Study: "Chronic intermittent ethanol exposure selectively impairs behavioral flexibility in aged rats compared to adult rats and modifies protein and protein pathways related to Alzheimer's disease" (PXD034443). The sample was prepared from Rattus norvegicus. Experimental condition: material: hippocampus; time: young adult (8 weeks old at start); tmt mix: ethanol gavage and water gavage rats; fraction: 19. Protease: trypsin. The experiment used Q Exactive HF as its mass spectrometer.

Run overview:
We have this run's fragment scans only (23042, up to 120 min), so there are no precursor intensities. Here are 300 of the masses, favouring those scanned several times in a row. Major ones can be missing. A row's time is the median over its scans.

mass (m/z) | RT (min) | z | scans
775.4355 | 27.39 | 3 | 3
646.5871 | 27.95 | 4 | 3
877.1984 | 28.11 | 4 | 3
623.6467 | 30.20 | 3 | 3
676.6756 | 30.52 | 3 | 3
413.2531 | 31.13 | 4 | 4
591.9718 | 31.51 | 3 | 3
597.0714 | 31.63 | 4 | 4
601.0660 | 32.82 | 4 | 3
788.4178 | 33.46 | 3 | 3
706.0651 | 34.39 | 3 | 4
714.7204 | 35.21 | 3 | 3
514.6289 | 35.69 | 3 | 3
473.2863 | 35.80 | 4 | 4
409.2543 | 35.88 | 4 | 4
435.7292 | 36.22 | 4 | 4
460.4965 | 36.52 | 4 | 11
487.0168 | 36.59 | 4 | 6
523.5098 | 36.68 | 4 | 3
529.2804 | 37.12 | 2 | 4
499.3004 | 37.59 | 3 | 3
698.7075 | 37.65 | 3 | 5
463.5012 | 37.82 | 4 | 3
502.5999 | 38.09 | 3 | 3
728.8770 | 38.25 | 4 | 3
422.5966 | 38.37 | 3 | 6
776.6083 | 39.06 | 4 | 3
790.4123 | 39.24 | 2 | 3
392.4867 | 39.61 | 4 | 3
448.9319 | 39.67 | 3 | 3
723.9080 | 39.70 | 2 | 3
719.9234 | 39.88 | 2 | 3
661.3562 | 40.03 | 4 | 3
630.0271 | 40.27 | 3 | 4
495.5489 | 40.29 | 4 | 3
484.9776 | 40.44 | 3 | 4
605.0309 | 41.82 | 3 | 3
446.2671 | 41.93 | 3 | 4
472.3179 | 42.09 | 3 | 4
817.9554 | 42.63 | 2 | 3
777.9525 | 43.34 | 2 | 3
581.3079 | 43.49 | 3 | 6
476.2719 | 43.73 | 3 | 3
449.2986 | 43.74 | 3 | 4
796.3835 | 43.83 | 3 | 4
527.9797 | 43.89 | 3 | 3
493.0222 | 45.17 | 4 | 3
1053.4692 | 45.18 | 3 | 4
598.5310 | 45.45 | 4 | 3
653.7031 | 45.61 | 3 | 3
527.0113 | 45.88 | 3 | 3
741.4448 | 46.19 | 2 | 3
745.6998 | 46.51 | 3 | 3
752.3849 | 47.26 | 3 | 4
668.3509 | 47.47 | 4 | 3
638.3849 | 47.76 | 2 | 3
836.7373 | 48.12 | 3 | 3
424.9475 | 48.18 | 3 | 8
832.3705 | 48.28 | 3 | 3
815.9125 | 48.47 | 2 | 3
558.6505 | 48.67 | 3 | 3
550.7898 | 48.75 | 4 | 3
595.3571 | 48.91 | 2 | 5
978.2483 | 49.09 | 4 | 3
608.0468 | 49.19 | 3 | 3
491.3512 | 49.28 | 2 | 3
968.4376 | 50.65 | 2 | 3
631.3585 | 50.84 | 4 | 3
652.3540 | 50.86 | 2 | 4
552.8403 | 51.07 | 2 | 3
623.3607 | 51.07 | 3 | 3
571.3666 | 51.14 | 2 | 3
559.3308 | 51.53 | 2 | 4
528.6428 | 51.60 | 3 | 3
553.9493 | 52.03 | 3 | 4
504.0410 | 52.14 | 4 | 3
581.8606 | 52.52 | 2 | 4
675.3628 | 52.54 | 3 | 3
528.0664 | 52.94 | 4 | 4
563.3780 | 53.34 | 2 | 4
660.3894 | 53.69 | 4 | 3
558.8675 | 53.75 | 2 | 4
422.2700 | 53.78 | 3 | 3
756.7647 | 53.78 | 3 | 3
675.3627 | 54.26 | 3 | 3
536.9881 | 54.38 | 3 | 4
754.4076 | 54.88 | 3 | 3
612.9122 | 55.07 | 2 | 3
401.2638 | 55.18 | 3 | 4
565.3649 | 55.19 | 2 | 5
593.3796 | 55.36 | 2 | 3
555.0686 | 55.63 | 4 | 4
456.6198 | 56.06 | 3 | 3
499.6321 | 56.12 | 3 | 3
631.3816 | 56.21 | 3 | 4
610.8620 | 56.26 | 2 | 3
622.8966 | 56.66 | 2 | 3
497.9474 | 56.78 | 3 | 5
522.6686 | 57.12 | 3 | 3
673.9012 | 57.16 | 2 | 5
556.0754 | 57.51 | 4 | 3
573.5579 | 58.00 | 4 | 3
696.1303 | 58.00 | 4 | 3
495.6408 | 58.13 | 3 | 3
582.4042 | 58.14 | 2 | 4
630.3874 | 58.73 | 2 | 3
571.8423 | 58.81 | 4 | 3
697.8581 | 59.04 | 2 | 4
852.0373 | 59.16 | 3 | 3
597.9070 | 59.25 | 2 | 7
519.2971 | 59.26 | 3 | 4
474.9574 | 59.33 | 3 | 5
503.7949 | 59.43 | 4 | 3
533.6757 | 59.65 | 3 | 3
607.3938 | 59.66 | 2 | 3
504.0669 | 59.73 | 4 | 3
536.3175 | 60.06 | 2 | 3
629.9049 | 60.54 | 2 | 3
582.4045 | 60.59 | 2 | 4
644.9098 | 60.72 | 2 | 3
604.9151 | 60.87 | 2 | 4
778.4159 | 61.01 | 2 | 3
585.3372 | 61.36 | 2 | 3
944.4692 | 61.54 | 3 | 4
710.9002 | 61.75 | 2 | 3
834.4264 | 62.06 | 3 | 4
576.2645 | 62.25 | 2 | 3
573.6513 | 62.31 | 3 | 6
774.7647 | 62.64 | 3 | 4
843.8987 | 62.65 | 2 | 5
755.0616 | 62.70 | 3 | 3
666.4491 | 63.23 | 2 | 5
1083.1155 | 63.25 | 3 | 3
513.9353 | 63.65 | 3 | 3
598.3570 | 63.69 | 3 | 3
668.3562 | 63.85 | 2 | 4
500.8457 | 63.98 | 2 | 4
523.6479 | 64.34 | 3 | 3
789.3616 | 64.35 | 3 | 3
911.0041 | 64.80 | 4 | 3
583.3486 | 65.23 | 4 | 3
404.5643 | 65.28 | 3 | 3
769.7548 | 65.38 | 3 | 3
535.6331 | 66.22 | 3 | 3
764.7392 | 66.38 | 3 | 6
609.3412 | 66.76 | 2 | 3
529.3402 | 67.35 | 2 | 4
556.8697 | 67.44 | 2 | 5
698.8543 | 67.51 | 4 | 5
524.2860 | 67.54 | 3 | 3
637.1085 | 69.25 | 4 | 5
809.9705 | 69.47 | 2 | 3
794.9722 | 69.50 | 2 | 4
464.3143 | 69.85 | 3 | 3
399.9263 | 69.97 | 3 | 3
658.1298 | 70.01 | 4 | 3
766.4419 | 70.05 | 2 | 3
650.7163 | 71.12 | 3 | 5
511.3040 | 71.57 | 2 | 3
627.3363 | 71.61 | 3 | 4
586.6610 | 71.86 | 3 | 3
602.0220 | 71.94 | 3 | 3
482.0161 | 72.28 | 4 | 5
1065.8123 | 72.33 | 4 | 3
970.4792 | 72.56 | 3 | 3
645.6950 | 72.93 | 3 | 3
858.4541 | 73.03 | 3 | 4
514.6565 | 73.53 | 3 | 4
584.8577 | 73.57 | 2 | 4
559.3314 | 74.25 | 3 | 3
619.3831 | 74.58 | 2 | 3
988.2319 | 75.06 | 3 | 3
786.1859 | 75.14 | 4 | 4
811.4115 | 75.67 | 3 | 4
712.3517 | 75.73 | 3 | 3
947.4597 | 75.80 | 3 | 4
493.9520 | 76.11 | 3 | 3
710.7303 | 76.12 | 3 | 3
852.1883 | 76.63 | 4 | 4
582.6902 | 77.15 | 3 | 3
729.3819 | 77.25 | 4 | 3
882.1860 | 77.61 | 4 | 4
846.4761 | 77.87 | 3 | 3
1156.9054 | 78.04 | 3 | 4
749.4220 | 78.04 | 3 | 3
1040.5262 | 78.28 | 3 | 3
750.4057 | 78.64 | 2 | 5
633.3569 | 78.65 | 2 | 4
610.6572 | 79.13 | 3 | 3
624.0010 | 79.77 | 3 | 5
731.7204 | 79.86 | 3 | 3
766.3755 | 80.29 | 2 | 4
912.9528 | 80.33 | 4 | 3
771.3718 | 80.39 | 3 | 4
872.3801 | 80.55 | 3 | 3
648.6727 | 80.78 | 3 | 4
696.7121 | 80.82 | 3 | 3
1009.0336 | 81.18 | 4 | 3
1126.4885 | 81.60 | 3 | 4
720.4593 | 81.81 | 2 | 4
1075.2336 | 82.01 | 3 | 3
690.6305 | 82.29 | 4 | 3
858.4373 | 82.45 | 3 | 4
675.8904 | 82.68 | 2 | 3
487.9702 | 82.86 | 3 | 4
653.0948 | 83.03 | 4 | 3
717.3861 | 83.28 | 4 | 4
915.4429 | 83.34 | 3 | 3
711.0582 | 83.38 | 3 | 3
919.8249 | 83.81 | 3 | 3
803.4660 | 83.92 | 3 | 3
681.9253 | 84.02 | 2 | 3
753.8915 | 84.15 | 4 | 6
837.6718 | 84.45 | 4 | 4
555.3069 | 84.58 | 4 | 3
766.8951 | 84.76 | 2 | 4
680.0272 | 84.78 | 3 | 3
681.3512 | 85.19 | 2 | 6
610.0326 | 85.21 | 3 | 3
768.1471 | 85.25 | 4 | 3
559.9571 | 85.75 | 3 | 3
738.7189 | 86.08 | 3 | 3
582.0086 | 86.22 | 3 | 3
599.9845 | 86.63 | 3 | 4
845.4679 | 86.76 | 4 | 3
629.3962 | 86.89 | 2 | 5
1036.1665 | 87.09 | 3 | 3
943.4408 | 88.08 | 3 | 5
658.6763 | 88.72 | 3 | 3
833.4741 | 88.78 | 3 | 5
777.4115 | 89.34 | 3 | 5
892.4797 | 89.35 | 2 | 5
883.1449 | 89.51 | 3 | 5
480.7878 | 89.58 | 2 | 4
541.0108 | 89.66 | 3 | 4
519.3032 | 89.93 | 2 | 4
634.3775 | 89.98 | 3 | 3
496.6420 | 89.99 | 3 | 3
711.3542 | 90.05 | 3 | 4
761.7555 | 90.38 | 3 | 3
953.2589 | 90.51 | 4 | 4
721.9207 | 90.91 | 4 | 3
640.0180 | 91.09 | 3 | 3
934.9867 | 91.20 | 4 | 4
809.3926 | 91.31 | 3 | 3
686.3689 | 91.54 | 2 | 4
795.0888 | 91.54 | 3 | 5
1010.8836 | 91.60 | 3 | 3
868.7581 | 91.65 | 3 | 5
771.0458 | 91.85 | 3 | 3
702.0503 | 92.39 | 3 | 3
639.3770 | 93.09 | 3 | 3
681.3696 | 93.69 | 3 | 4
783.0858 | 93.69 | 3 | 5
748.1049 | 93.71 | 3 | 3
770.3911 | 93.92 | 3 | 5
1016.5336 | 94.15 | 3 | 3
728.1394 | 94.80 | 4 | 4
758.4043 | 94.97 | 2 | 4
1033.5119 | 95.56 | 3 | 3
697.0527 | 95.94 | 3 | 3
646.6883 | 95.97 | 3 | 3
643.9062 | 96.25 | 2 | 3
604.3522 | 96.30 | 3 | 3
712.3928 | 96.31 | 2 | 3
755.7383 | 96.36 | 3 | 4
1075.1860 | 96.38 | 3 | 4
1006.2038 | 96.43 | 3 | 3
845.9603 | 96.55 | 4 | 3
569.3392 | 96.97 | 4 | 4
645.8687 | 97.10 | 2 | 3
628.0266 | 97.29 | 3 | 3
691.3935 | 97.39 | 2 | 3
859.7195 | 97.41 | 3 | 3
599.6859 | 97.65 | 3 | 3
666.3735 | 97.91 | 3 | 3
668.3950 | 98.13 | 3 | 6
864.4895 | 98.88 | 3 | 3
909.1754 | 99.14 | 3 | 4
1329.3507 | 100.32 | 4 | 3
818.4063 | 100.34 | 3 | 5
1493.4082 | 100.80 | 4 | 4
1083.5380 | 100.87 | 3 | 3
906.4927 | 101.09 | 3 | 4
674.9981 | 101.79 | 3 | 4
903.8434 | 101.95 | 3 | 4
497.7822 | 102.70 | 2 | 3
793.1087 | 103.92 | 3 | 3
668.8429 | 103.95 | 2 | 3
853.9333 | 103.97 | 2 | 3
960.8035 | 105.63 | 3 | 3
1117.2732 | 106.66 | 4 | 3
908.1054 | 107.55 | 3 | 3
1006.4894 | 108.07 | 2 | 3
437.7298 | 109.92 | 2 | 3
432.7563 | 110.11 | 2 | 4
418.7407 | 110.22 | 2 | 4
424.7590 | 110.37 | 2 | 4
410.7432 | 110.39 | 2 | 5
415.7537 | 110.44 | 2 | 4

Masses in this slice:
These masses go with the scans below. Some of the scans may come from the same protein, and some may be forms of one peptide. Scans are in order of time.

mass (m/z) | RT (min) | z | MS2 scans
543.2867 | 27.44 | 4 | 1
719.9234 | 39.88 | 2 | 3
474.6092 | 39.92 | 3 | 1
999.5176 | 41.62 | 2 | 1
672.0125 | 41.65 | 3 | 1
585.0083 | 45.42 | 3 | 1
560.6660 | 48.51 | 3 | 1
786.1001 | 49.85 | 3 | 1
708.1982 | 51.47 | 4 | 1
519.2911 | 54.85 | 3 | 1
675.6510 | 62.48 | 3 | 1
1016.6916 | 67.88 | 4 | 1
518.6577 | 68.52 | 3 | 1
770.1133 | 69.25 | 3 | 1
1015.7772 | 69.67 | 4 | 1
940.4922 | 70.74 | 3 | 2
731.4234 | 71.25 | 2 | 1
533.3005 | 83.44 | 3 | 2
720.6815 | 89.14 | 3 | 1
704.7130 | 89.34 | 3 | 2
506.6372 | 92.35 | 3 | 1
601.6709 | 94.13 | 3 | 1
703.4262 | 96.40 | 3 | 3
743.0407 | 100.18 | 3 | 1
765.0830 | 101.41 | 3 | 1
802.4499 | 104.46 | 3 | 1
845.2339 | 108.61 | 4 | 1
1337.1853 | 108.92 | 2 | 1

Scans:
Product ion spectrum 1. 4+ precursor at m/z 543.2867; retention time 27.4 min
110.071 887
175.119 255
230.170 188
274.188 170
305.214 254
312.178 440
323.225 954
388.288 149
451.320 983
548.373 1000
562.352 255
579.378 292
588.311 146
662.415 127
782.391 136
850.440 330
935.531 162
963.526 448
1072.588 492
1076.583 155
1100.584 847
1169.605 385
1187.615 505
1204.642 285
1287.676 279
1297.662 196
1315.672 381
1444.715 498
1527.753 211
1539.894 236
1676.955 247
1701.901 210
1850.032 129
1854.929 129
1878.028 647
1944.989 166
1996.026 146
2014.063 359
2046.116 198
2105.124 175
Ions assigned: 451.320 [y1], 579.378 [y2], 850.440 [b4], 963.526 [b5], 1100.584 [b6], 1187.615 [b7], 1315.672 [b8], 1444.715 [b9], 562.352 [y2-17], 662.415 [y3-64], 1169.605 [b7-18], 1297.662 [b8-18], 1527.753 [b10-64], 935.531 [a5], 1072.588 [a6], 1287.676 [a8], 110.071 [Imm-H], 305.214 [intact tag]
Proposed sequence: [TMTpro]-RMEELHSQEM[Oxidation]QK[TMTpro] [99%]
Source protein: Splicing factor proline and glutamine rich (Sfpq, A0ABZ3NND6)

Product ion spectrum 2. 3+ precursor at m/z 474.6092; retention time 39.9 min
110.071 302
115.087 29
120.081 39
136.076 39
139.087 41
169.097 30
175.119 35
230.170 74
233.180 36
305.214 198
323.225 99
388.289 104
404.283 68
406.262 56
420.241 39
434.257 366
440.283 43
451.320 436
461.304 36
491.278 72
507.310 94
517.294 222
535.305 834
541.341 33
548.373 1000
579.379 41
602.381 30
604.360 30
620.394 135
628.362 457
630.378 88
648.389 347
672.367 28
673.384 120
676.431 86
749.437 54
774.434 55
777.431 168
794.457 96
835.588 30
Ions assigned: 451.320 [y1], 548.373 [y2], 774.434 [y4], 434.257 [b1], 535.305 [b2], 648.389 [b3], 777.431 [b4], 628.362 [y3-17], 517.294 [b2-18], 630.378 [b3-18], 406.262 [a1], 507.310 [a2], 620.394 [a3], 749.437 [a4], 305.214 [intact tag]
Proposed sequence: [TMTpro]-ETLEN[Ammonia-loss]PK[TMTpro] [90%]
Source protein: Cadherin-13 (Cdh13, F1M7X3)

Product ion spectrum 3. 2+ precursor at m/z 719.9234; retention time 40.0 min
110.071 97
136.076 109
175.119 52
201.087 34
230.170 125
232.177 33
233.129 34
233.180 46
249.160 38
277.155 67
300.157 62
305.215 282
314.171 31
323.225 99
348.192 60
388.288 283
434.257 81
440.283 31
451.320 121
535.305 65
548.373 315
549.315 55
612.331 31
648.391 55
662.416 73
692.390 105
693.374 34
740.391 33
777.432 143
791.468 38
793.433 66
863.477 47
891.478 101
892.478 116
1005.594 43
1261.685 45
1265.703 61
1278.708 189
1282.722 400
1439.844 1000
Relative to scan 2, the neutral mass is about 17.03 Da heavier. Recurring here: that scan's b1, b2, b3, b4, y1 and y2.
Ions assigned: 451.320 [y1], 548.373 [y2], 662.416 [y3], 1005.594 [y6], 434.257 [b1], 535.305 [b2], 648.391 [b3], 777.432 [b4], 891.478 [b5], 863.477 [a5], 305.215 [intact tag]
Proposed sequence: [TMTpro]-ETLENPK[TMTpro] [99%]
Source protein: Cadherin-13 (Cdh13, F1M7X3)

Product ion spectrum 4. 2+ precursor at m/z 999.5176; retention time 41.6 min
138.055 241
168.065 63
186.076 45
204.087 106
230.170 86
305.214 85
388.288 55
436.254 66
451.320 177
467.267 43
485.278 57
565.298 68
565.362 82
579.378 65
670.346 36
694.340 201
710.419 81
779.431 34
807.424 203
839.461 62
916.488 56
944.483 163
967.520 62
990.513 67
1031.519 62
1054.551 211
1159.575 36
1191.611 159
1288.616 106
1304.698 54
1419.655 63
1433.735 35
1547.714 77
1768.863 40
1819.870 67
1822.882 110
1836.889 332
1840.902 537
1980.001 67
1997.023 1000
Ions assigned: 451.320 [y1], 579.378 [y2], 710.419 [y3], 839.461 [y4], 967.520 [y5], 1054.551 [y6], 1191.611 [y7], 1304.698 [y8], 1433.735 [y9], 436.254 [b1], 565.298 [b2], 694.340 [b3], 807.424 [b4], 944.483 [b5], 1031.519 [b6], 1159.575 [b7], 1288.616 [b8], 1419.655 [b9], 1547.714 [b10], 779.431 [a4], 916.488 [a5], 990.513 [prec-18(2+)], 305.214 [intact tag]
Proposed sequence: [TMTpro]-MEELHSQEMQK[TMTpro] [99%]
Source protein: Splicing factor proline and glutamine rich (Sfpq, A0ABZ3NND6)

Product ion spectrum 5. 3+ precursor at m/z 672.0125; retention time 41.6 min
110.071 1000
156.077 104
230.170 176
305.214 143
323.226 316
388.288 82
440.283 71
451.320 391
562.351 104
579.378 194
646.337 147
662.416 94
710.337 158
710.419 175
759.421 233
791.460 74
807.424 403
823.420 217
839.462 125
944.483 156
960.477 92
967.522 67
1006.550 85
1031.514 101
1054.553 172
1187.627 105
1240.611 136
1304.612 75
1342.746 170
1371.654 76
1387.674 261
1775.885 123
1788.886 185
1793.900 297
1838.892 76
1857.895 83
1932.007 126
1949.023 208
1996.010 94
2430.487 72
Against scan 4, this peptide measures about 16.00 Da heavier. The peaks in common include that scan's y1, y2, y3, y4, y5 and y6. Shifted by that mass: scan 4's b3 to 710.337, b4 to 823.420, b5 to 960.477, b8 to 1304.612.
Ions assigned: 451.320 [y1], 579.378 [y2], 710.419 [y3], 839.462 [y4], 967.522 [y5], 1054.553 [y6], 710.337 [b3], 823.420 [b4], 960.477 [b5], 1304.612 [b8], 562.351 [y2-17], 646.337 [b3-64], 759.421 [b4-64], 1240.611 [b8-64], 1371.654 [b9-64], 110.071 [Imm-H], 305.214 [intact tag]
Proposed sequence: [TMTpro]-M[Oxidation]EELHSQEMQK[TMTpro] [99%]
Source protein: Splicing factor proline and glutamine rich (Sfpq, A0ABZ3NND6)

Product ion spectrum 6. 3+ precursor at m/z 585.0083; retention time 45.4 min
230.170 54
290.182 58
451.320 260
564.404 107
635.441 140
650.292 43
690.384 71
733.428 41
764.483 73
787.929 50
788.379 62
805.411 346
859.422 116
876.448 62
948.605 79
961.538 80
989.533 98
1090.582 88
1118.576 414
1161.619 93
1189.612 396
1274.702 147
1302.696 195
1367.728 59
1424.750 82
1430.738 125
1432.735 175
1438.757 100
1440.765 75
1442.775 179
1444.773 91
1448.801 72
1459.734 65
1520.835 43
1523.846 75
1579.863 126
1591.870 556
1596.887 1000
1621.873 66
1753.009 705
Ions assigned: 451.320 [y1], 564.404 [y2], 635.441 [y3], 764.483 [y4], 948.605 [y6], 690.384 [b3], 805.411 [b4], 876.448 [b5], 989.533 [b6], 1118.576 [b7], 1189.612 [b8], 1302.696 [b9], 788.379 [b4-17], 859.422 [b5-17], 961.538 [a6], 1090.582 [a7], 1161.619 [a8], 1274.702 [a9], 1753.009 [prec]
Proposed sequence: [TMTpro]-NRDDALEAIK[TMTpro] [99%]
Source protein: Synergin gamma (Synrg, Q9JKC9)

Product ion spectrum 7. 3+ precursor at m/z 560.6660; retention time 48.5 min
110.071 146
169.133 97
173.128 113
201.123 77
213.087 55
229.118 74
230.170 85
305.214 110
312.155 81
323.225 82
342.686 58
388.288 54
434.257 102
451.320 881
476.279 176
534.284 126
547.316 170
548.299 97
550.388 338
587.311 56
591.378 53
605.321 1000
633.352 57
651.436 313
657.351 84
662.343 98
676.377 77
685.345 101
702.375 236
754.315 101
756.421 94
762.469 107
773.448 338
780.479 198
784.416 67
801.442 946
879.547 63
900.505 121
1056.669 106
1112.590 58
Ions assigned: 451.320 [y1], 550.388 [y2], 651.436 [y3], 780.479 [y4], 879.547 [y5], 434.257 [b1], 548.299 [b2], 605.321 [b3], 702.375 [b4], 801.442 [b5], 900.505 [b6], 762.469 [y4-18], 587.311 [b3-18], 685.345 [b4-17], 784.416 [b5-17], 1112.590 [b8-18], 773.448 [a5], 173.128 [int(TV-28)], 201.123 [int(TV)], 229.118 [int(VE)], 305.214 [intact tag]
Proposed sequence: [TMTpro]-ENGPVVETVK[TMTpro] [99%]
Source protein: Polyribonucleotide nucleotidyltransferase 1, mitochondrial (Pnpt1, G3V6G7)

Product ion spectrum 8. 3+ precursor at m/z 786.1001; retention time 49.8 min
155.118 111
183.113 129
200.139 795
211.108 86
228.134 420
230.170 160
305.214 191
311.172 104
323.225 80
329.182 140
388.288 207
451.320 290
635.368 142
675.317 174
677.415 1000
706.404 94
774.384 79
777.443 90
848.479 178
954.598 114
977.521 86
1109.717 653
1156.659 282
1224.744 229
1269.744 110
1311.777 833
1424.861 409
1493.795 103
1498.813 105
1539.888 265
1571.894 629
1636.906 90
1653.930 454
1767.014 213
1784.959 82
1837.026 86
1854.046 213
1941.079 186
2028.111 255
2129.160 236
Ions assigned: 451.320 [y1], 677.415 [y3], 1109.717 [y4], 1224.744 [y5], 1311.777 [y6], 1424.861 [y7], 1539.888 [y8], 1653.930 [y9], 1767.014 [y10], 1854.046 [y11], 1941.079 [y12], 2028.111 [y13], 2129.160 [y14], 228.134 [b2], 329.182 [b3], 1636.906 [y9-17], 1837.026 [y11-17], 211.108 [b2-17], 311.172 [b3-18], 200.139 [a2], 635.368 [int(SDK[TMTpro])], 305.214 [intact tag]
Proposed sequence: NLTSSSLNDISDK[TMTpro]PEK[TMTpro] [99%]
Source protein: Electrogenic sodium bicarbonate cotransporter 1 (Slc4a4, Q9JI66)

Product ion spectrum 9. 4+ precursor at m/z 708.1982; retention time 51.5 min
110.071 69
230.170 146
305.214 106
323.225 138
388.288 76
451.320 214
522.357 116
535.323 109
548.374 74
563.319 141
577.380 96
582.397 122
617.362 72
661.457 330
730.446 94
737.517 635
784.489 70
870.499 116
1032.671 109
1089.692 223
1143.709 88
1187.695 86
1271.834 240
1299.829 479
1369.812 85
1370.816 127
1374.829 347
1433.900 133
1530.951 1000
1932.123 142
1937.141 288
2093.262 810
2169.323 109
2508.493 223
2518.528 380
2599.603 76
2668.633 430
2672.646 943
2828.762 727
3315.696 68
Ions assigned: 451.320 [y1], 661.457 [y3], 1433.900 [y7], 1530.951 [y8], 2093.262 [y14], 737.517 [b1], 1032.671 [b4], 1089.692 [b5], 1299.829 [b7], 2169.323 [b12], 1271.834 [a7], 563.319 [int(PPTGPL)], 870.499 [int(PPNK[TMTpro]E)], 305.214 [intact tag]
Proposed sequence: [TMTpro]-K[TMTpro]PPTGPLPPNK[TMTpro]EPLK[TMTpro] [98%]
Source protein: Protein PRRC2A (Prrc2a, Q6MG48)

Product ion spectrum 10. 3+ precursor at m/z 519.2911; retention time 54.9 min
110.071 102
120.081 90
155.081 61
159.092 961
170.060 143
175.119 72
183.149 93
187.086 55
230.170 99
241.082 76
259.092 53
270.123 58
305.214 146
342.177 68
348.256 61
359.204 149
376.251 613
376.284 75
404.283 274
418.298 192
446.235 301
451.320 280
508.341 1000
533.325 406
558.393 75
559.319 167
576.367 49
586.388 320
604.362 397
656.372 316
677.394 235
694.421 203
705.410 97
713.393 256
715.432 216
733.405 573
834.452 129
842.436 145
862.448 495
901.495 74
Ions assigned: 451.320 [y1], 508.341 [y2], 694.421 [y3], 404.283 [b1], 533.325 [b2], 604.362 [b3], 733.405 [b4], 862.448 [b5], 677.394 [y3-17], 376.284 [a1], 576.367 [a3], 705.410 [a4], 834.452 [a5], 241.082 [int(EE-18)], 259.092 [int(EE)], 159.092 [Imm-W], 305.214 [intact tag]
Proposed sequence: [TMTpro]-VEAEEWGK[TMTpro] [99%]
Source protein: Dynamin-1-like protein (Dnm1l, O35303)

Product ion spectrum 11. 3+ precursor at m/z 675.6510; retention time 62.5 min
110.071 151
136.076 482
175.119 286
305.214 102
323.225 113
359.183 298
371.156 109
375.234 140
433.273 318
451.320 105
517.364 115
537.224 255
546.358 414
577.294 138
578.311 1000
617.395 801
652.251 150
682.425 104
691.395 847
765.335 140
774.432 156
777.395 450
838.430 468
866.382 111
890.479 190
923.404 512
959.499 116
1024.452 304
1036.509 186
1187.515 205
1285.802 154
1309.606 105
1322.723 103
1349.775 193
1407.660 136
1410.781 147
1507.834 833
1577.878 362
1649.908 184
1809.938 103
Ions assigned: 175.119 [y1], 537.224 [y3], 652.251 [y4], 765.335 [y5], 866.382 [y6], 923.404 [y7], 1024.452 [y8], 1187.515 [y9], 578.311 [b3], 691.395 [b4], 838.430 [b5], 359.183 [y2-18], 774.432 [b5-64], 136.076 [Imm-Y], 305.214 [intact tag]
Proposed sequence: [TMTpro]-GTDIM[Oxidation]YTGTLDC[Carbamidomethyl]W[Oxidation]R [90%]
Source protein: ADP/ATP translocase 2 (Slc25a5, Q09073)

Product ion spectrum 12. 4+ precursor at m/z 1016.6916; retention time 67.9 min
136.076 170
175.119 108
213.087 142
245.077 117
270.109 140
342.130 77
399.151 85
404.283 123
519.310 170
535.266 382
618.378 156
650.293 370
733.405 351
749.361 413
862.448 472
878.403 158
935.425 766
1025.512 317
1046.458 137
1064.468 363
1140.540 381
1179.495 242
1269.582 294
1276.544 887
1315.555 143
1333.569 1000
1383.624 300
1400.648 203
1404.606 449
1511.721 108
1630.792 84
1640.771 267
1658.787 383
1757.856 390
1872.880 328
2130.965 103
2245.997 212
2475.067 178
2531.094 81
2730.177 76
Ions assigned: 175.119 [y1], 535.266 [y4], 650.293 [y5], 749.361 [y6], 878.403 [y7], 935.425 [y8], 1064.468 [y9], 1179.495 [y10], 1276.544 [y11], 1333.569 [y12], 1404.606 [y13], 1511.721 [b10], 1658.787 [b11], 1757.856 [b12], 1872.880 [b13], 2130.965 [b15], 2245.997 [b16], 2475.067 [b19], 1046.458 [y9-18], 1315.555 [y12-18], 1640.771 [b11-18], 1630.792 [a11], 213.087 [int(PD)], 245.077 [int(DE)], 270.109 [int(GPD)], 342.130 [int(PDE)], 399.151 [int(GPDE)], 136.076 [Imm-Y]
Proposed sequence: VDVDEYDENK[TMTpro]FVDEEDGGDGQAGPDEGEVDSC[Carbamidomethyl]LR [99%]
Source protein: Actin-related protein 2/3 complex subunit 5 (Arpc5, Q4KLF8)

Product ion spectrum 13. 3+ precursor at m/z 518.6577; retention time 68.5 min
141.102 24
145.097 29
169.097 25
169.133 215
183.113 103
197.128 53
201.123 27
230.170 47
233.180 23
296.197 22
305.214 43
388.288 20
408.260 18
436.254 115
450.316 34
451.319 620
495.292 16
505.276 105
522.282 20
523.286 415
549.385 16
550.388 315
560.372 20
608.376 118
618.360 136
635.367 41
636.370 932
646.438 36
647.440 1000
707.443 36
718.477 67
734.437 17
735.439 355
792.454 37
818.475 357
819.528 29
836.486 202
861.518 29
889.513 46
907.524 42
Ions assigned: 451.319 [y1], 550.388 [y2], 647.440 [y3], 718.477 [y4], 819.528 [y5], 436.254 [b1], 523.286 [b2], 636.370 [b3], 735.439 [b4], 836.486 [b5], 907.524 [b6], 505.276 [b2-18], 618.360 [b3-18], 818.475 [b5-18], 889.513 [b6-18], 408.260 [a1], 495.292 [a2], 608.376 [a3], 707.443 [a4], 141.102 [int(AP-28)], 169.097 [int(AP)], 169.133 [int(PV-28)], 183.113 [int(SL-18)], 197.128 [int(PV)], 201.123 [int(SL)], 305.214 [intact tag]
Proposed sequence: [TMTpro]-MSLVTAPVK[TMTpro] [99%]
Source protein: Reticulon-1 (Rtn1, Q64548)

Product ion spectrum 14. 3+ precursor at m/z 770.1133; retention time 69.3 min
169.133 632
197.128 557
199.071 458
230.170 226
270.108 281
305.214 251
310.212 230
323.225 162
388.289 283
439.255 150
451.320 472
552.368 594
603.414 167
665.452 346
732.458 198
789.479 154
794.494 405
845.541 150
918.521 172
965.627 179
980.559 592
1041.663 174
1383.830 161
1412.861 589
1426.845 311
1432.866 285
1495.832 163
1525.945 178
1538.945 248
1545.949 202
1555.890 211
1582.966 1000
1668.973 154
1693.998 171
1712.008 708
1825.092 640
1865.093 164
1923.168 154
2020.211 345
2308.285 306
Ions assigned: 451.320 [y1], 552.368 [y2], 665.452 [y3], 794.494 [y4], 980.559 [y6], 1412.861 [y7], 1525.945 [y8], 1582.966 [y9], 1712.008 [y10], 1825.092 [y11], 1693.998 [y10-18], 199.071 [b2-18], 270.108 [b3-18], 169.133 [int(PV-28)], 197.128 [int(PV)], 310.212 [int(PVL)], 439.255 [int(PVLE)], 603.414 [int(GLK[TMTpro])], 732.458 [int(EGLK[TMTpro])], 305.214 [intact tag]
Proposed sequence: DTAPVLEGLK[TMTpro]GEEITK[TMTpro] [99%]
Source protein: Mitochondrial proton/calcium exchanger protein (Letm1, Q5XIN6)

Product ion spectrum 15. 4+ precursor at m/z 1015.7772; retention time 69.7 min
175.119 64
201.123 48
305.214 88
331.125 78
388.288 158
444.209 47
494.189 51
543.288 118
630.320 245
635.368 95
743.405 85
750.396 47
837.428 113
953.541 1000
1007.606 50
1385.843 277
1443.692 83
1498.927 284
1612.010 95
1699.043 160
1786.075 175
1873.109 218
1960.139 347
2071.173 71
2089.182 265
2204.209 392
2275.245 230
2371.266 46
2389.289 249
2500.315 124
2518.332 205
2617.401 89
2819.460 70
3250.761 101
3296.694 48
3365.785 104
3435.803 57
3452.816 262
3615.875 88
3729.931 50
Ions assigned: 175.119 [y1], 543.288 [y5], 630.320 [y6], 743.405 [y7], 953.541 [y9], 1385.843 [y10], 1498.927 [y11], 1612.010 [y12], 1699.043 [y13], 1786.075 [y14], 1873.109 [y15], 1960.139 [y16], 2089.182 [y17], 2204.209 [y18], 2275.245 [y19], 2389.289 [y20], 2518.332 [y21], 2617.401 [y22], 2819.460 [y24], 201.123 [b2], 444.209 [b4], 1443.692 [b10], 2071.173 [y17-18], 2371.266 [y20-18], 2500.315 [y21-18], 3435.803 [y27-18], 331.125 [int(SEN)], 494.189 [int(SENY)], 635.368 [int(SDK[TMTpro])], 750.396 [int(DK[TMTpro]SD)], 305.214 [intact tag]
Proposed sequence: ISENYSDK[TMTpro]SDVENADESSSSILK[TMTpro]PLISPAAER [99%]
Source protein: Electrogenic sodium bicarbonate cotransporter 1 (Slc4a4, Q9JI66)

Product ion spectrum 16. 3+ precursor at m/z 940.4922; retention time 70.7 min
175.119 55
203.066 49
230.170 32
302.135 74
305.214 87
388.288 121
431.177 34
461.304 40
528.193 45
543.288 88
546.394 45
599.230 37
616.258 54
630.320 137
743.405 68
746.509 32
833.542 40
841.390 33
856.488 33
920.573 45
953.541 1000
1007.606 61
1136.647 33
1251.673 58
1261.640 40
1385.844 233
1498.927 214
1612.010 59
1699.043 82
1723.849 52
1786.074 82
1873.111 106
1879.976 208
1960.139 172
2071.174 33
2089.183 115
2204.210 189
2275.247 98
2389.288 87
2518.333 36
Against scan 15, this peptide measures about 1240.62 Da lighter. Recurring here: scan 15's y14, y15, y16, y17, y18, y19, y20 and y21. Moved by the same mass: scan 15's b10 to 203.066 (b2 here).
Ions assigned: 175.119 [y1], 543.288 [y5], 630.320 [y6], 743.405 [y7], 856.488 [y8], 953.541 [y9], 1385.844 [y10], 1498.927 [y11], 1612.010 [y12], 1699.043 [y13], 1786.074 [y14], 1873.111 [y15], 1960.139 [y16], 2089.183 [y17], 2204.210 [y18], 2275.247 [y19], 2389.288 [y20], 2518.333 [y21], 203.066 [b2], 302.135 [b3], 431.177 [b4], 616.258 [b6], 2071.174 [y17-18], 528.193 [b5-17], 599.230 [b6-17], 546.394 [int(LK[TMTpro])], 746.509 [int(SILK[TMTpro])], 305.214 [intact tag]
Proposed sequence: SDVENADESSSSILK[TMTpro]PLISPAAER [99%]
Source protein: Electrogenic sodium bicarbonate cotransporter 1 (Slc4a4, Q9JI66)

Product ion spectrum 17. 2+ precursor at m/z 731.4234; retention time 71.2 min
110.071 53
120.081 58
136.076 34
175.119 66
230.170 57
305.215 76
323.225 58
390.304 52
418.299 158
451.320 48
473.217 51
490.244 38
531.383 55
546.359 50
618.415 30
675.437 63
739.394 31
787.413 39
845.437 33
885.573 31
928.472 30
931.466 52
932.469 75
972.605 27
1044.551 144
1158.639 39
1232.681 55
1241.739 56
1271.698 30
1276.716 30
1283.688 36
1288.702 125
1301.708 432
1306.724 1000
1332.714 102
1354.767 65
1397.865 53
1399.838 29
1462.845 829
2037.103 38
Ions assigned: 175.119 [y1], 490.244 [y4], 787.413 [y7], 931.466 [y9], 1044.551 [y10], 418.299 [b1], 531.383 [b2], 618.415 [b3], 675.437 [b4], 885.573 [b6], 972.605 [b7], 473.217 [y4-17], 390.304 [a1], 305.215 [intact tag]
Proposed sequence: [TMTpro]-LISGPLSPMSR [99%]
Source protein: Protein PRRC2A (Prrc2a, Q6MG48)

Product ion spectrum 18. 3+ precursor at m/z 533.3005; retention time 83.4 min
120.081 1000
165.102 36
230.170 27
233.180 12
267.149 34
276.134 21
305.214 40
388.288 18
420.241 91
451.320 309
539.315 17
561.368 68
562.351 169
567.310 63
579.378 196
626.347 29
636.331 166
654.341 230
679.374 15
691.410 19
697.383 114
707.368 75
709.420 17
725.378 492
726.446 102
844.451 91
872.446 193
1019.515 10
Ions assigned: 451.320 [y1], 579.378 [y2], 726.446 [y3], 420.241 [b1], 567.310 [b2], 654.341 [b3], 725.378 [b4], 872.446 [b5], 1019.515 [b6], 561.368 [y2-18], 562.351 [y2-17], 709.420 [y3-17], 636.331 [b3-18], 707.368 [b4-18], 539.315 [a2], 626.347 [a3], 697.383 [a4], 844.451 [a5], 276.134 [int(FQ)], 120.081 [Imm-F], 305.214 [intact tag]
Proposed sequence: [TMTpro]-DFSAFFQK[TMTpro] [99%]
Source protein: Mitochondrial proton/calcium exchanger protein (Letm1, Q5XIN6)

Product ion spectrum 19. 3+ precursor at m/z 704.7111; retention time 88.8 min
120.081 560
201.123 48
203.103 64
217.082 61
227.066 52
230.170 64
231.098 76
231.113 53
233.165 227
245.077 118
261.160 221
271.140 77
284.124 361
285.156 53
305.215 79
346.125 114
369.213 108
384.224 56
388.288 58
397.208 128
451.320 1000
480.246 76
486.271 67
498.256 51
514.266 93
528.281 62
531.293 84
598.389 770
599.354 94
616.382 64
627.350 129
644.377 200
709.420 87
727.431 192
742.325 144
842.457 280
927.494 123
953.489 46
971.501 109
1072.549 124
Ions assigned: 451.320 [y1], 598.389 [y2], 727.431 [y3], 842.457 [y4], 971.501 [y5], 1072.549 [y6], 261.160 [b2], 531.293 [b5], 644.377 [b6], 927.494 [b9], 709.420 [y3-18], 953.489 [y5-18], 514.266 [b5-17], 627.350 [b6-17], 233.165 [a2], 616.382 [a6], 203.103 [int(TE-28)], 217.082 [int(ED-28)], 227.066 [int(ED-18)], 231.098 [int(TE)], 245.077 [int(ED)], 271.140 [int(VGN)], 284.124 [int(PAD)], 285.156 [int(GNL)], 346.125 [int(TED)], 384.224 [int(VGNL)], 397.208 [int(LPAD)], 498.256 [int(PADIT)], 120.081 [Imm-F], 305.215 [intact tag]
Proposed sequence: LFVGNLPADITEDEFK[TMTpro] [99%]
Source protein: Splicing factor proline and glutamine rich (Sfpq, A0ABZ3NND6)

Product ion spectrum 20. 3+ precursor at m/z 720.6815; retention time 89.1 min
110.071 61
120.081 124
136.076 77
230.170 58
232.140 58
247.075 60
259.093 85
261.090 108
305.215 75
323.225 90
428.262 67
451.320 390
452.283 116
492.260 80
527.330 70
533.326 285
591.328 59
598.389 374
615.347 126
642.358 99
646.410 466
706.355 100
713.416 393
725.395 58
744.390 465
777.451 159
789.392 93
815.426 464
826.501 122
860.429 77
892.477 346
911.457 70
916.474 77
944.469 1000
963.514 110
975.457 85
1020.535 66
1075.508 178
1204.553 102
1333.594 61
Ions assigned: 232.140 [y2], 492.260 [y4], 591.328 [y5], 706.355 [y6], 533.326 [b2], 646.410 [b3], 777.451 [b4], 892.477 [b5], 963.514 [b6], 1020.535 [b7], 428.262 [y4-64], 527.330 [y5-64], 642.358 [y6-64], 789.392 [y7-64], 860.429 [y8-64], 975.457 [y9-64], 305.215 [intact tag]
Proposed sequence: [TMTpro]-LDLMDAGTDAM[Oxidation]DVLM[Oxidation]GR [99%]
Source protein: Dynamin-1-like protein (Dnm1l, O35303)
Likely co-fragmented peptide: [TMTpro]-FYEAEMEELDFK[TMTpro]/3 at m/z 720.37, with 451.320 [y1], 598.389 [y2], 615.347 [b2], 713.416 [y3], 744.390 [b3], 815.426 [b4], 826.501 [y4], 944.469 [b5], 1075.508 [b6], 1204.553 [b7], 1333.594 [b8]

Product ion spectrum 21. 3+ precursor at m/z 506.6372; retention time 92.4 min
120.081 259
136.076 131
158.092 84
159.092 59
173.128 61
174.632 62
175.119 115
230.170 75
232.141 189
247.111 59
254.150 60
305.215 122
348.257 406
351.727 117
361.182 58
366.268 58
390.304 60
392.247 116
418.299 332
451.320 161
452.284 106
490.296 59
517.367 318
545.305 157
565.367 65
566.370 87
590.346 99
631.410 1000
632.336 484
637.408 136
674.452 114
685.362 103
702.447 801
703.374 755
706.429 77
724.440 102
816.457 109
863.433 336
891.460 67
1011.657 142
Ions assigned: 175.119 [y1], 232.141 [y2], 361.182 [y3], 545.305 [y5], 632.336 [y6], 703.374 [y7], 816.457 [y8], 418.299 [b1], 517.367 [b2], 631.410 [b3], 702.447 [b4], 158.092 [y1-17], 685.362 [y7-18], 390.304 [a1], 674.452 [a4], 305.215 [intact tag]
Proposed sequence: [TMTpro]-LVNALASLAEGR [99%]
Source protein: LisH domain-containing protein ARMC9 (Armc9, A1A5P5)

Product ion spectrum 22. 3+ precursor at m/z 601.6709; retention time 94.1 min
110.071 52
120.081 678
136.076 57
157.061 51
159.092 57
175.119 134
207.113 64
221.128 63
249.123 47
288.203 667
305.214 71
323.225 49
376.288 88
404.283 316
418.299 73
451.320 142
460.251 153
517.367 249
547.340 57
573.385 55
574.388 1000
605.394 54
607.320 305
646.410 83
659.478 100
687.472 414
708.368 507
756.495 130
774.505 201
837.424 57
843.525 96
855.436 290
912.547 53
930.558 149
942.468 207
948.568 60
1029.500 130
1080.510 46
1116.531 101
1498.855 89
Ions assigned: 175.119 [y1], 288.203 [y2], 460.251 [y4], 607.320 [y5], 708.368 [y6], 855.436 [y7], 942.468 [y8], 1029.500 [y9], 1116.531 [y10], 404.283 [b1], 517.367 [b2], 574.388 [b3], 687.472 [b4], 774.505 [b5], 948.568 [b7], 837.424 [y7-18], 756.495 [b5-18], 843.525 [b6-18], 930.558 [b7-18], 376.288 [a1], 659.478 [a4], 221.128 [int(FT-28)], 249.123 [int(FT)], 120.081 [Imm-F], 305.214 [intact tag]
Proposed sequence: [TMTpro]-VLGLSSSFTFGDLR [99%]
Source protein: Holocarboxylase synthetase (Hlcs, D4AA38)

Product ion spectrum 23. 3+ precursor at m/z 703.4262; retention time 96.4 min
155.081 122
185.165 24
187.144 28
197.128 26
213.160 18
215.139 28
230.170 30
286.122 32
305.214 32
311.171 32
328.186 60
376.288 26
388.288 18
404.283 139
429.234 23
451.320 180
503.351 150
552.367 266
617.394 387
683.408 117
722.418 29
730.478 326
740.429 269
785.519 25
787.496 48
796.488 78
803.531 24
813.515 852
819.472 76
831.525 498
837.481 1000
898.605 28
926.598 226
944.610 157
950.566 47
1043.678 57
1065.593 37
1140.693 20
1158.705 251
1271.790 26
Ions assigned: 451.320 [y1], 552.367 [y2], 683.408 [y3], 740.429 [y4], 837.481 [y5], 950.566 [y6], 1065.593 [y7], 404.283 [b1], 503.351 [b2], 617.394 [b3], 730.478 [b4], 831.525 [b5], 944.610 [b6], 1043.678 [b7], 1158.705 [b8], 1271.790 [b9], 722.418 [y4-18], 819.472 [y5-18], 813.515 [b5-18], 926.598 [b6-18], 1140.693 [b8-18], 376.288 [a1], 803.531 [a5], 155.081 [int(PG)], 185.165 [int(LV-28)], 187.144 [int(LT-28)], 197.128 [int(LT-18)], 213.160 [int(LV)], 215.139 [int(LT)], 286.122 [int(PGM)], 328.186 [int(LVD)], 429.234 [int(TLVD)], 305.214 [intact tag]
Proposed sequence: [TMTpro]-VVNLTLVDLPGMTK[TMTpro] [99%]
Source protein: Dynamin-1-like protein (Dnm1l, O35303)

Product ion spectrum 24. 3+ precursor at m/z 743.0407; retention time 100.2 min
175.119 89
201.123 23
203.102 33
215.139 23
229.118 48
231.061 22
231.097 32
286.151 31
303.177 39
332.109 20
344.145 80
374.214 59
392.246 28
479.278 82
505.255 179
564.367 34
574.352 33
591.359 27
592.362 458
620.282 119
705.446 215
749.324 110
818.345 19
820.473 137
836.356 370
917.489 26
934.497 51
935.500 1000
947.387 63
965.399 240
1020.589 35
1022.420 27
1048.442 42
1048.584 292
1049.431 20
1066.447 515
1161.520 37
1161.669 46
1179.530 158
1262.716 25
Ions assigned: 175.119 [y1], 303.177 [y2], 374.214 [y3], 505.255 [y4], 620.282 [y5], 749.324 [y6], 836.356 [y7], 965.399 [y8], 1066.447 [y9], 1179.530 [y10], 392.246 [b1], 479.278 [b2], 592.362 [b3], 705.446 [b4], 820.473 [b5], 935.500 [b6], 1048.584 [b7], 1161.669 [b8], 1262.716 [b9], 286.151 [y2-17], 818.345 [y7-18], 947.387 [y8-18], 1048.442 [y9-18], 1161.520 [y10-18], 574.352 [b3-18], 917.489 [b6-18], 564.367 [a3], 1020.589 [a7], 201.123 [int(SL)], 203.102 [int(TE-28)], 215.139 [int(LT)], 229.118 [int(LD)], 231.061 [int(DD)], 231.097 [int(TE)], 332.109 [int(SED)], 344.145 [int(LDD)]
Proposed sequence: [TMTpro]-SSLLDDLLTESEDMAQR [99%]
Source protein: Dynamin-1-like protein (Dnm1l, O35303)

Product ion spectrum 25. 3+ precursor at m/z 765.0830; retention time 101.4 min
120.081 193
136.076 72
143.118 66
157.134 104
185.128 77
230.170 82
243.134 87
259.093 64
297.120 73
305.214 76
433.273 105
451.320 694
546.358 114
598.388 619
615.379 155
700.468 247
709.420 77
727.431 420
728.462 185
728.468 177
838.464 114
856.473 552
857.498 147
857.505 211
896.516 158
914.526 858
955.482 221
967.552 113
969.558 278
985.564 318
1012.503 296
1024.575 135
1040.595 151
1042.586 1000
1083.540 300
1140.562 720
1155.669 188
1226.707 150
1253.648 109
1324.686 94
Ions assigned: 451.320 [y1], 598.388 [y2], 727.431 [y3], 856.473 [y4], 969.558 [y5], 1040.595 [y6], 433.273 [b1], 546.358 [b2], 955.482 [b5], 1012.503 [b6], 1083.540 [b7], 1140.562 [b8], 1253.648 [b9], 1324.686 [b10], 709.420 [y3-18], 838.464 [y4-18], 615.379 [b3-98], 728.462 [b4-98], 857.505 [b5-98], 914.526 [b6-98], 985.564 [b7-98], 1042.586 [b8-98], 1155.669 [b9-98], 1226.707 [b10-98], 157.134 [int(LA-28)], 185.128 [int(LA)], 243.134 [int(LE)], 259.093 [int(EE)], 120.081 [Imm-F], 305.214 [intact tag]
Proposed sequence: [TMTpro]-QLS[Phospho]LEGAGLAIEEFK[TMTpro] [99%]
Source protein: Synergin gamma (Synrg, Q9JKC9)

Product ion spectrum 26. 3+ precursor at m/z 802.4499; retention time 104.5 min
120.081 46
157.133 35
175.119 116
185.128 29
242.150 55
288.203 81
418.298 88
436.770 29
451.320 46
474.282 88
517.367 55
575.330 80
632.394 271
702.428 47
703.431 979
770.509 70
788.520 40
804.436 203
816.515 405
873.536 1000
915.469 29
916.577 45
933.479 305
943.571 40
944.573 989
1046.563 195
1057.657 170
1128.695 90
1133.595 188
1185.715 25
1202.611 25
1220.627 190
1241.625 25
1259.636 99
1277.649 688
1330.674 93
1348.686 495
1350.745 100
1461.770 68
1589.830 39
Ions assigned: 175.119 [y1], 288.203 [y2], 474.282 [y3], 575.330 [y4], 804.436 [y6], 933.479 [y7], 1046.563 [y8], 1133.595 [y9], 1220.627 [y10], 1277.649 [y11], 1348.686 [y12], 1461.770 [y13], 1589.830 [y15], 418.298 [b1], 517.367 [b2], 632.394 [b3], 703.431 [b4], 816.515 [b5], 873.536 [b6], 944.573 [b7], 1057.657 [b8], 1128.695 [b9], 1185.715 [b10], 915.469 [y7-18], 1202.611 [y10-18], 1259.636 [y11-18], 1330.674 [y12-18], 788.520 [a5], 916.577 [a7], 157.133 [int(AI-28)], 185.128 [int(AI)], 242.150 [int(AIG)]
Proposed sequence: [TMTpro]-IVDAIGAIAGSSLEQTTWLR [99%]
Source protein: DOP1 leucine zipper like protein A (Dop1a, D4A0Y2)

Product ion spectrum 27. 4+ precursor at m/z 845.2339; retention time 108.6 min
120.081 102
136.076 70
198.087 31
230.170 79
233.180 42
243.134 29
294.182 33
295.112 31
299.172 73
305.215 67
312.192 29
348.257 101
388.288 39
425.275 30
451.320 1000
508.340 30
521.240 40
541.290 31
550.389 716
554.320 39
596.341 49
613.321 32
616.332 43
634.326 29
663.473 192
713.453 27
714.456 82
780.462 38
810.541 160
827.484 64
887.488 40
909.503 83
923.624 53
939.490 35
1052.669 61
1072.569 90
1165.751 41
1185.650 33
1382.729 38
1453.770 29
Ions assigned: 451.320 [y1], 550.389 [y2], 663.473 [y3], 810.541 [y4], 923.624 [y5], 1052.669 [y6], 1165.751 [y7], 299.172 [b3], 596.341 [b6], 780.462 [b8], 909.503 [b9], 1072.569 [b10], 1185.650 [b11], 1382.729 [b13-18], 1453.770 [b14-18], 243.134 [int(LE)], 294.182 [int(PTL-18)], 312.192 [int(PTL)], 425.275 [int(PTLI)], 554.320 [int(PTLIE)], 120.081 [Imm-F], 136.076 [Imm-Y], 305.215 [intact tag]
Proposed sequence: IGQPSIALEYINTAIESTPTLIELFLVK[TMTpro] [90%]
Source protein: N(alpha)-acetyltransferase 15, NatA auxiliary subunit (Naa15, D3ZD89)

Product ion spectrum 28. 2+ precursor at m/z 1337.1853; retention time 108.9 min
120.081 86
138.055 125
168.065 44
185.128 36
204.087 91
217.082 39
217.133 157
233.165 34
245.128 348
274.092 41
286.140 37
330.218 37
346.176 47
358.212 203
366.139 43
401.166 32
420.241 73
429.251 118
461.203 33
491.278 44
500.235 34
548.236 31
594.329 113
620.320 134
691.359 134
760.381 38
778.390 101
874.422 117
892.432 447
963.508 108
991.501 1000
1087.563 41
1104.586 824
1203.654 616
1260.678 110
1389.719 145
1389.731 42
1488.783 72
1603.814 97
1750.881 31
Ions assigned: 594.329 [y5], 420.241 [b1], 491.278 [b2], 620.320 [b3], 691.359 [b4], 778.390 [b5], 892.432 [b6], 991.501 [b7], 1104.586 [b8], 1203.654 [b9], 1260.678 [b10], 1389.719 [b11], 1488.783 [b12], 1603.814 [b13], 1750.881 [b14], 760.381 [b5-18], 874.422 [b6-18], 1087.563 [b8-17], 963.508 [a7], 185.128 [int(IA)], 217.082 [int(DT)], 217.133 [int(PF-28)], 245.128 [int(PF)], 286.140 [int(VGE)], 346.176 [int(TPF)], 358.212 [int(PFI)], 401.166 [int(GEVD)], 429.251 [int(PFIA)], 461.203 [int(DTPF)], 120.081 [Imm-F]
Proposed sequence: [TMTpro]-DAEASNVLVGEVDFLDTPFIAF [99%]
Source protein: Electrogenic sodium bicarbonate cotransporter 1 (Slc4a4, Q9JI66)

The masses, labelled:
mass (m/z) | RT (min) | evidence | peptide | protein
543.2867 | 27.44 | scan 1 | [TMTpro]-RMEELHSQEM[Oxidation]QK[TMTpro] | Sfpq
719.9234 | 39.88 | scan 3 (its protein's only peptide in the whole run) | [TMTpro]-ETLENPK[TMTpro] | Cdh13 (rests on one peptide)
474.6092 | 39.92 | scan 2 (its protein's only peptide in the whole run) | [TMTpro]-ETLEN[Ammonia-loss]PK[TMTpro] | Cdh13 (rests on one peptide)
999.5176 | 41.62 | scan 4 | [TMTpro]-MEELHSQEMQK[TMTpro] | Sfpq
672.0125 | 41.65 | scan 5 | [TMTpro]-M[Oxidation]EELHSQEMQK[TMTpro] | Sfpq
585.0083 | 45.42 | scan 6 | [TMTpro]-NRDDALEAIK[TMTpro] | Synrg
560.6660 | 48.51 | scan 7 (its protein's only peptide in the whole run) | [TMTpro]-ENGPVVETVK[TMTpro] | Pnpt1 (rests on one peptide)
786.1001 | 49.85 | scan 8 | NLTSSSLNDISDK[TMTpro]PEK[TMTpro] | Slc4a4
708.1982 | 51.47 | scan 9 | [TMTpro]-K[TMTpro]PPTGPLPPNK[TMTpro]EPLK[TMTpro] | Prrc2a
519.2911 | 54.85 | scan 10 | [TMTpro]-VEAEEWGK[TMTpro] | Dnm1l
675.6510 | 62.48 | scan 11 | [TMTpro]-GTDIM[Oxidation]YTGTLDC[Carbamidomethyl]W[Oxidation]R | Slc25a5
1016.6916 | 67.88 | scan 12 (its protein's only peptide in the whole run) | VDVDEYDENK[TMTpro]FVDEEDGGDGQAGPDEGEVDSC[Carbamidomethyl]LR | Arpc5 (rests on one peptide)
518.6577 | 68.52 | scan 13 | [TMTpro]-MSLVTAPVK[TMTpro] | Rtn1
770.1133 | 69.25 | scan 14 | DTAPVLEGLK[TMTpro]GEEITK[TMTpro] | Letm1
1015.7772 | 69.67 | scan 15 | ISENYSDK[TMTpro]SDVENADESSSSILK[TMTpro]PLISPAAER | Slc4a4
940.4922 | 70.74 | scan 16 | SDVENADESSSSILK[TMTpro]PLISPAAER | Slc4a4
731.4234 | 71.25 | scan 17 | [TMTpro]-LISGPLSPMSR | Prrc2a
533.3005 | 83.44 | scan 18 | [TMTpro]-DFSAFFQK[TMTpro] | Letm1
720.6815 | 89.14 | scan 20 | [TMTpro]-LDLMDAGTDAM[Oxidation]DVLM[Oxidation]GR | Dnm1l
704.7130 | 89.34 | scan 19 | LFVGNLPADITEDEFK[TMTpro] | Sfpq
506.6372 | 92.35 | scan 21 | [TMTpro]-LVNALASLAEGR | Armc9
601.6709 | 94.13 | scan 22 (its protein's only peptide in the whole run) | [TMTpro]-VLGLSSSFTFGDLR | Hlcs (rests on one peptide)
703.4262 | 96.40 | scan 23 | [TMTpro]-VVNLTLVDLPGMTK[TMTpro] | Dnm1l
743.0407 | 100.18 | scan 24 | [TMTpro]-SSLLDDLLTESEDMAQR | Dnm1l
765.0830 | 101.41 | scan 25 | [TMTpro]-QLS[Phospho]LEGAGLAIEEFK[TMTpro] | Synrg
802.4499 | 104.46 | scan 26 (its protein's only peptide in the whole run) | [TMTpro]-IVDAIGAIAGSSLEQTTWLR | Dop1a (rests on one peptide)
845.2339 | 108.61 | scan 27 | IGQPSIALEYINTAIESTPTLIELFLVK[TMTpro] | Naa15
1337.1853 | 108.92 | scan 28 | [TMTpro]-DAEASNVLVGEVDFLDTPFIAF | Slc4a4

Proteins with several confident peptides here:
- Scans 1, 4, 5 and 19: 3 peptides of Splicing factor proline and glutamine rich (Sfpq, A0ABZ3NND6). These scans cover residues 312-327 and 561-572 of its 720 residues.
- Scans 6 and 25: 2 peptides of Synergin gamma (Synrg, Q9JKC9). These scans cover residues 161-170 and 842-856 of its 1329 residues.
- Scans 8, 15, 16 and 28: 4 peptides of Electrogenic sodium bicarbonate cotransporter 1 (Slc4a4, Q9JI66). These scans cover residues 60-91, 252-267 and 281-302 of its 1079 residues.
- Scans 9 and 17: 2 peptides of Protein PRRC2A (Prrc2a, Q6MG48). These scans cover residues 1199-1213 and 1216-1226 of its 2161 residues.
- Scans 10, 20, 23 and 24: 4 peptides of Dynamin-1-like protein (Dnm1l, O35303). These scans cover residues 98-105, 152-165, 230-246 and 712-728 of its 755 residues.
- Scans 14 and 18: 2 peptides of Mitochondrial proton/calcium exchanger protein (Letm1, Q5XIN6). These scans cover residues 284-291 and 526-541 of its 739 residues.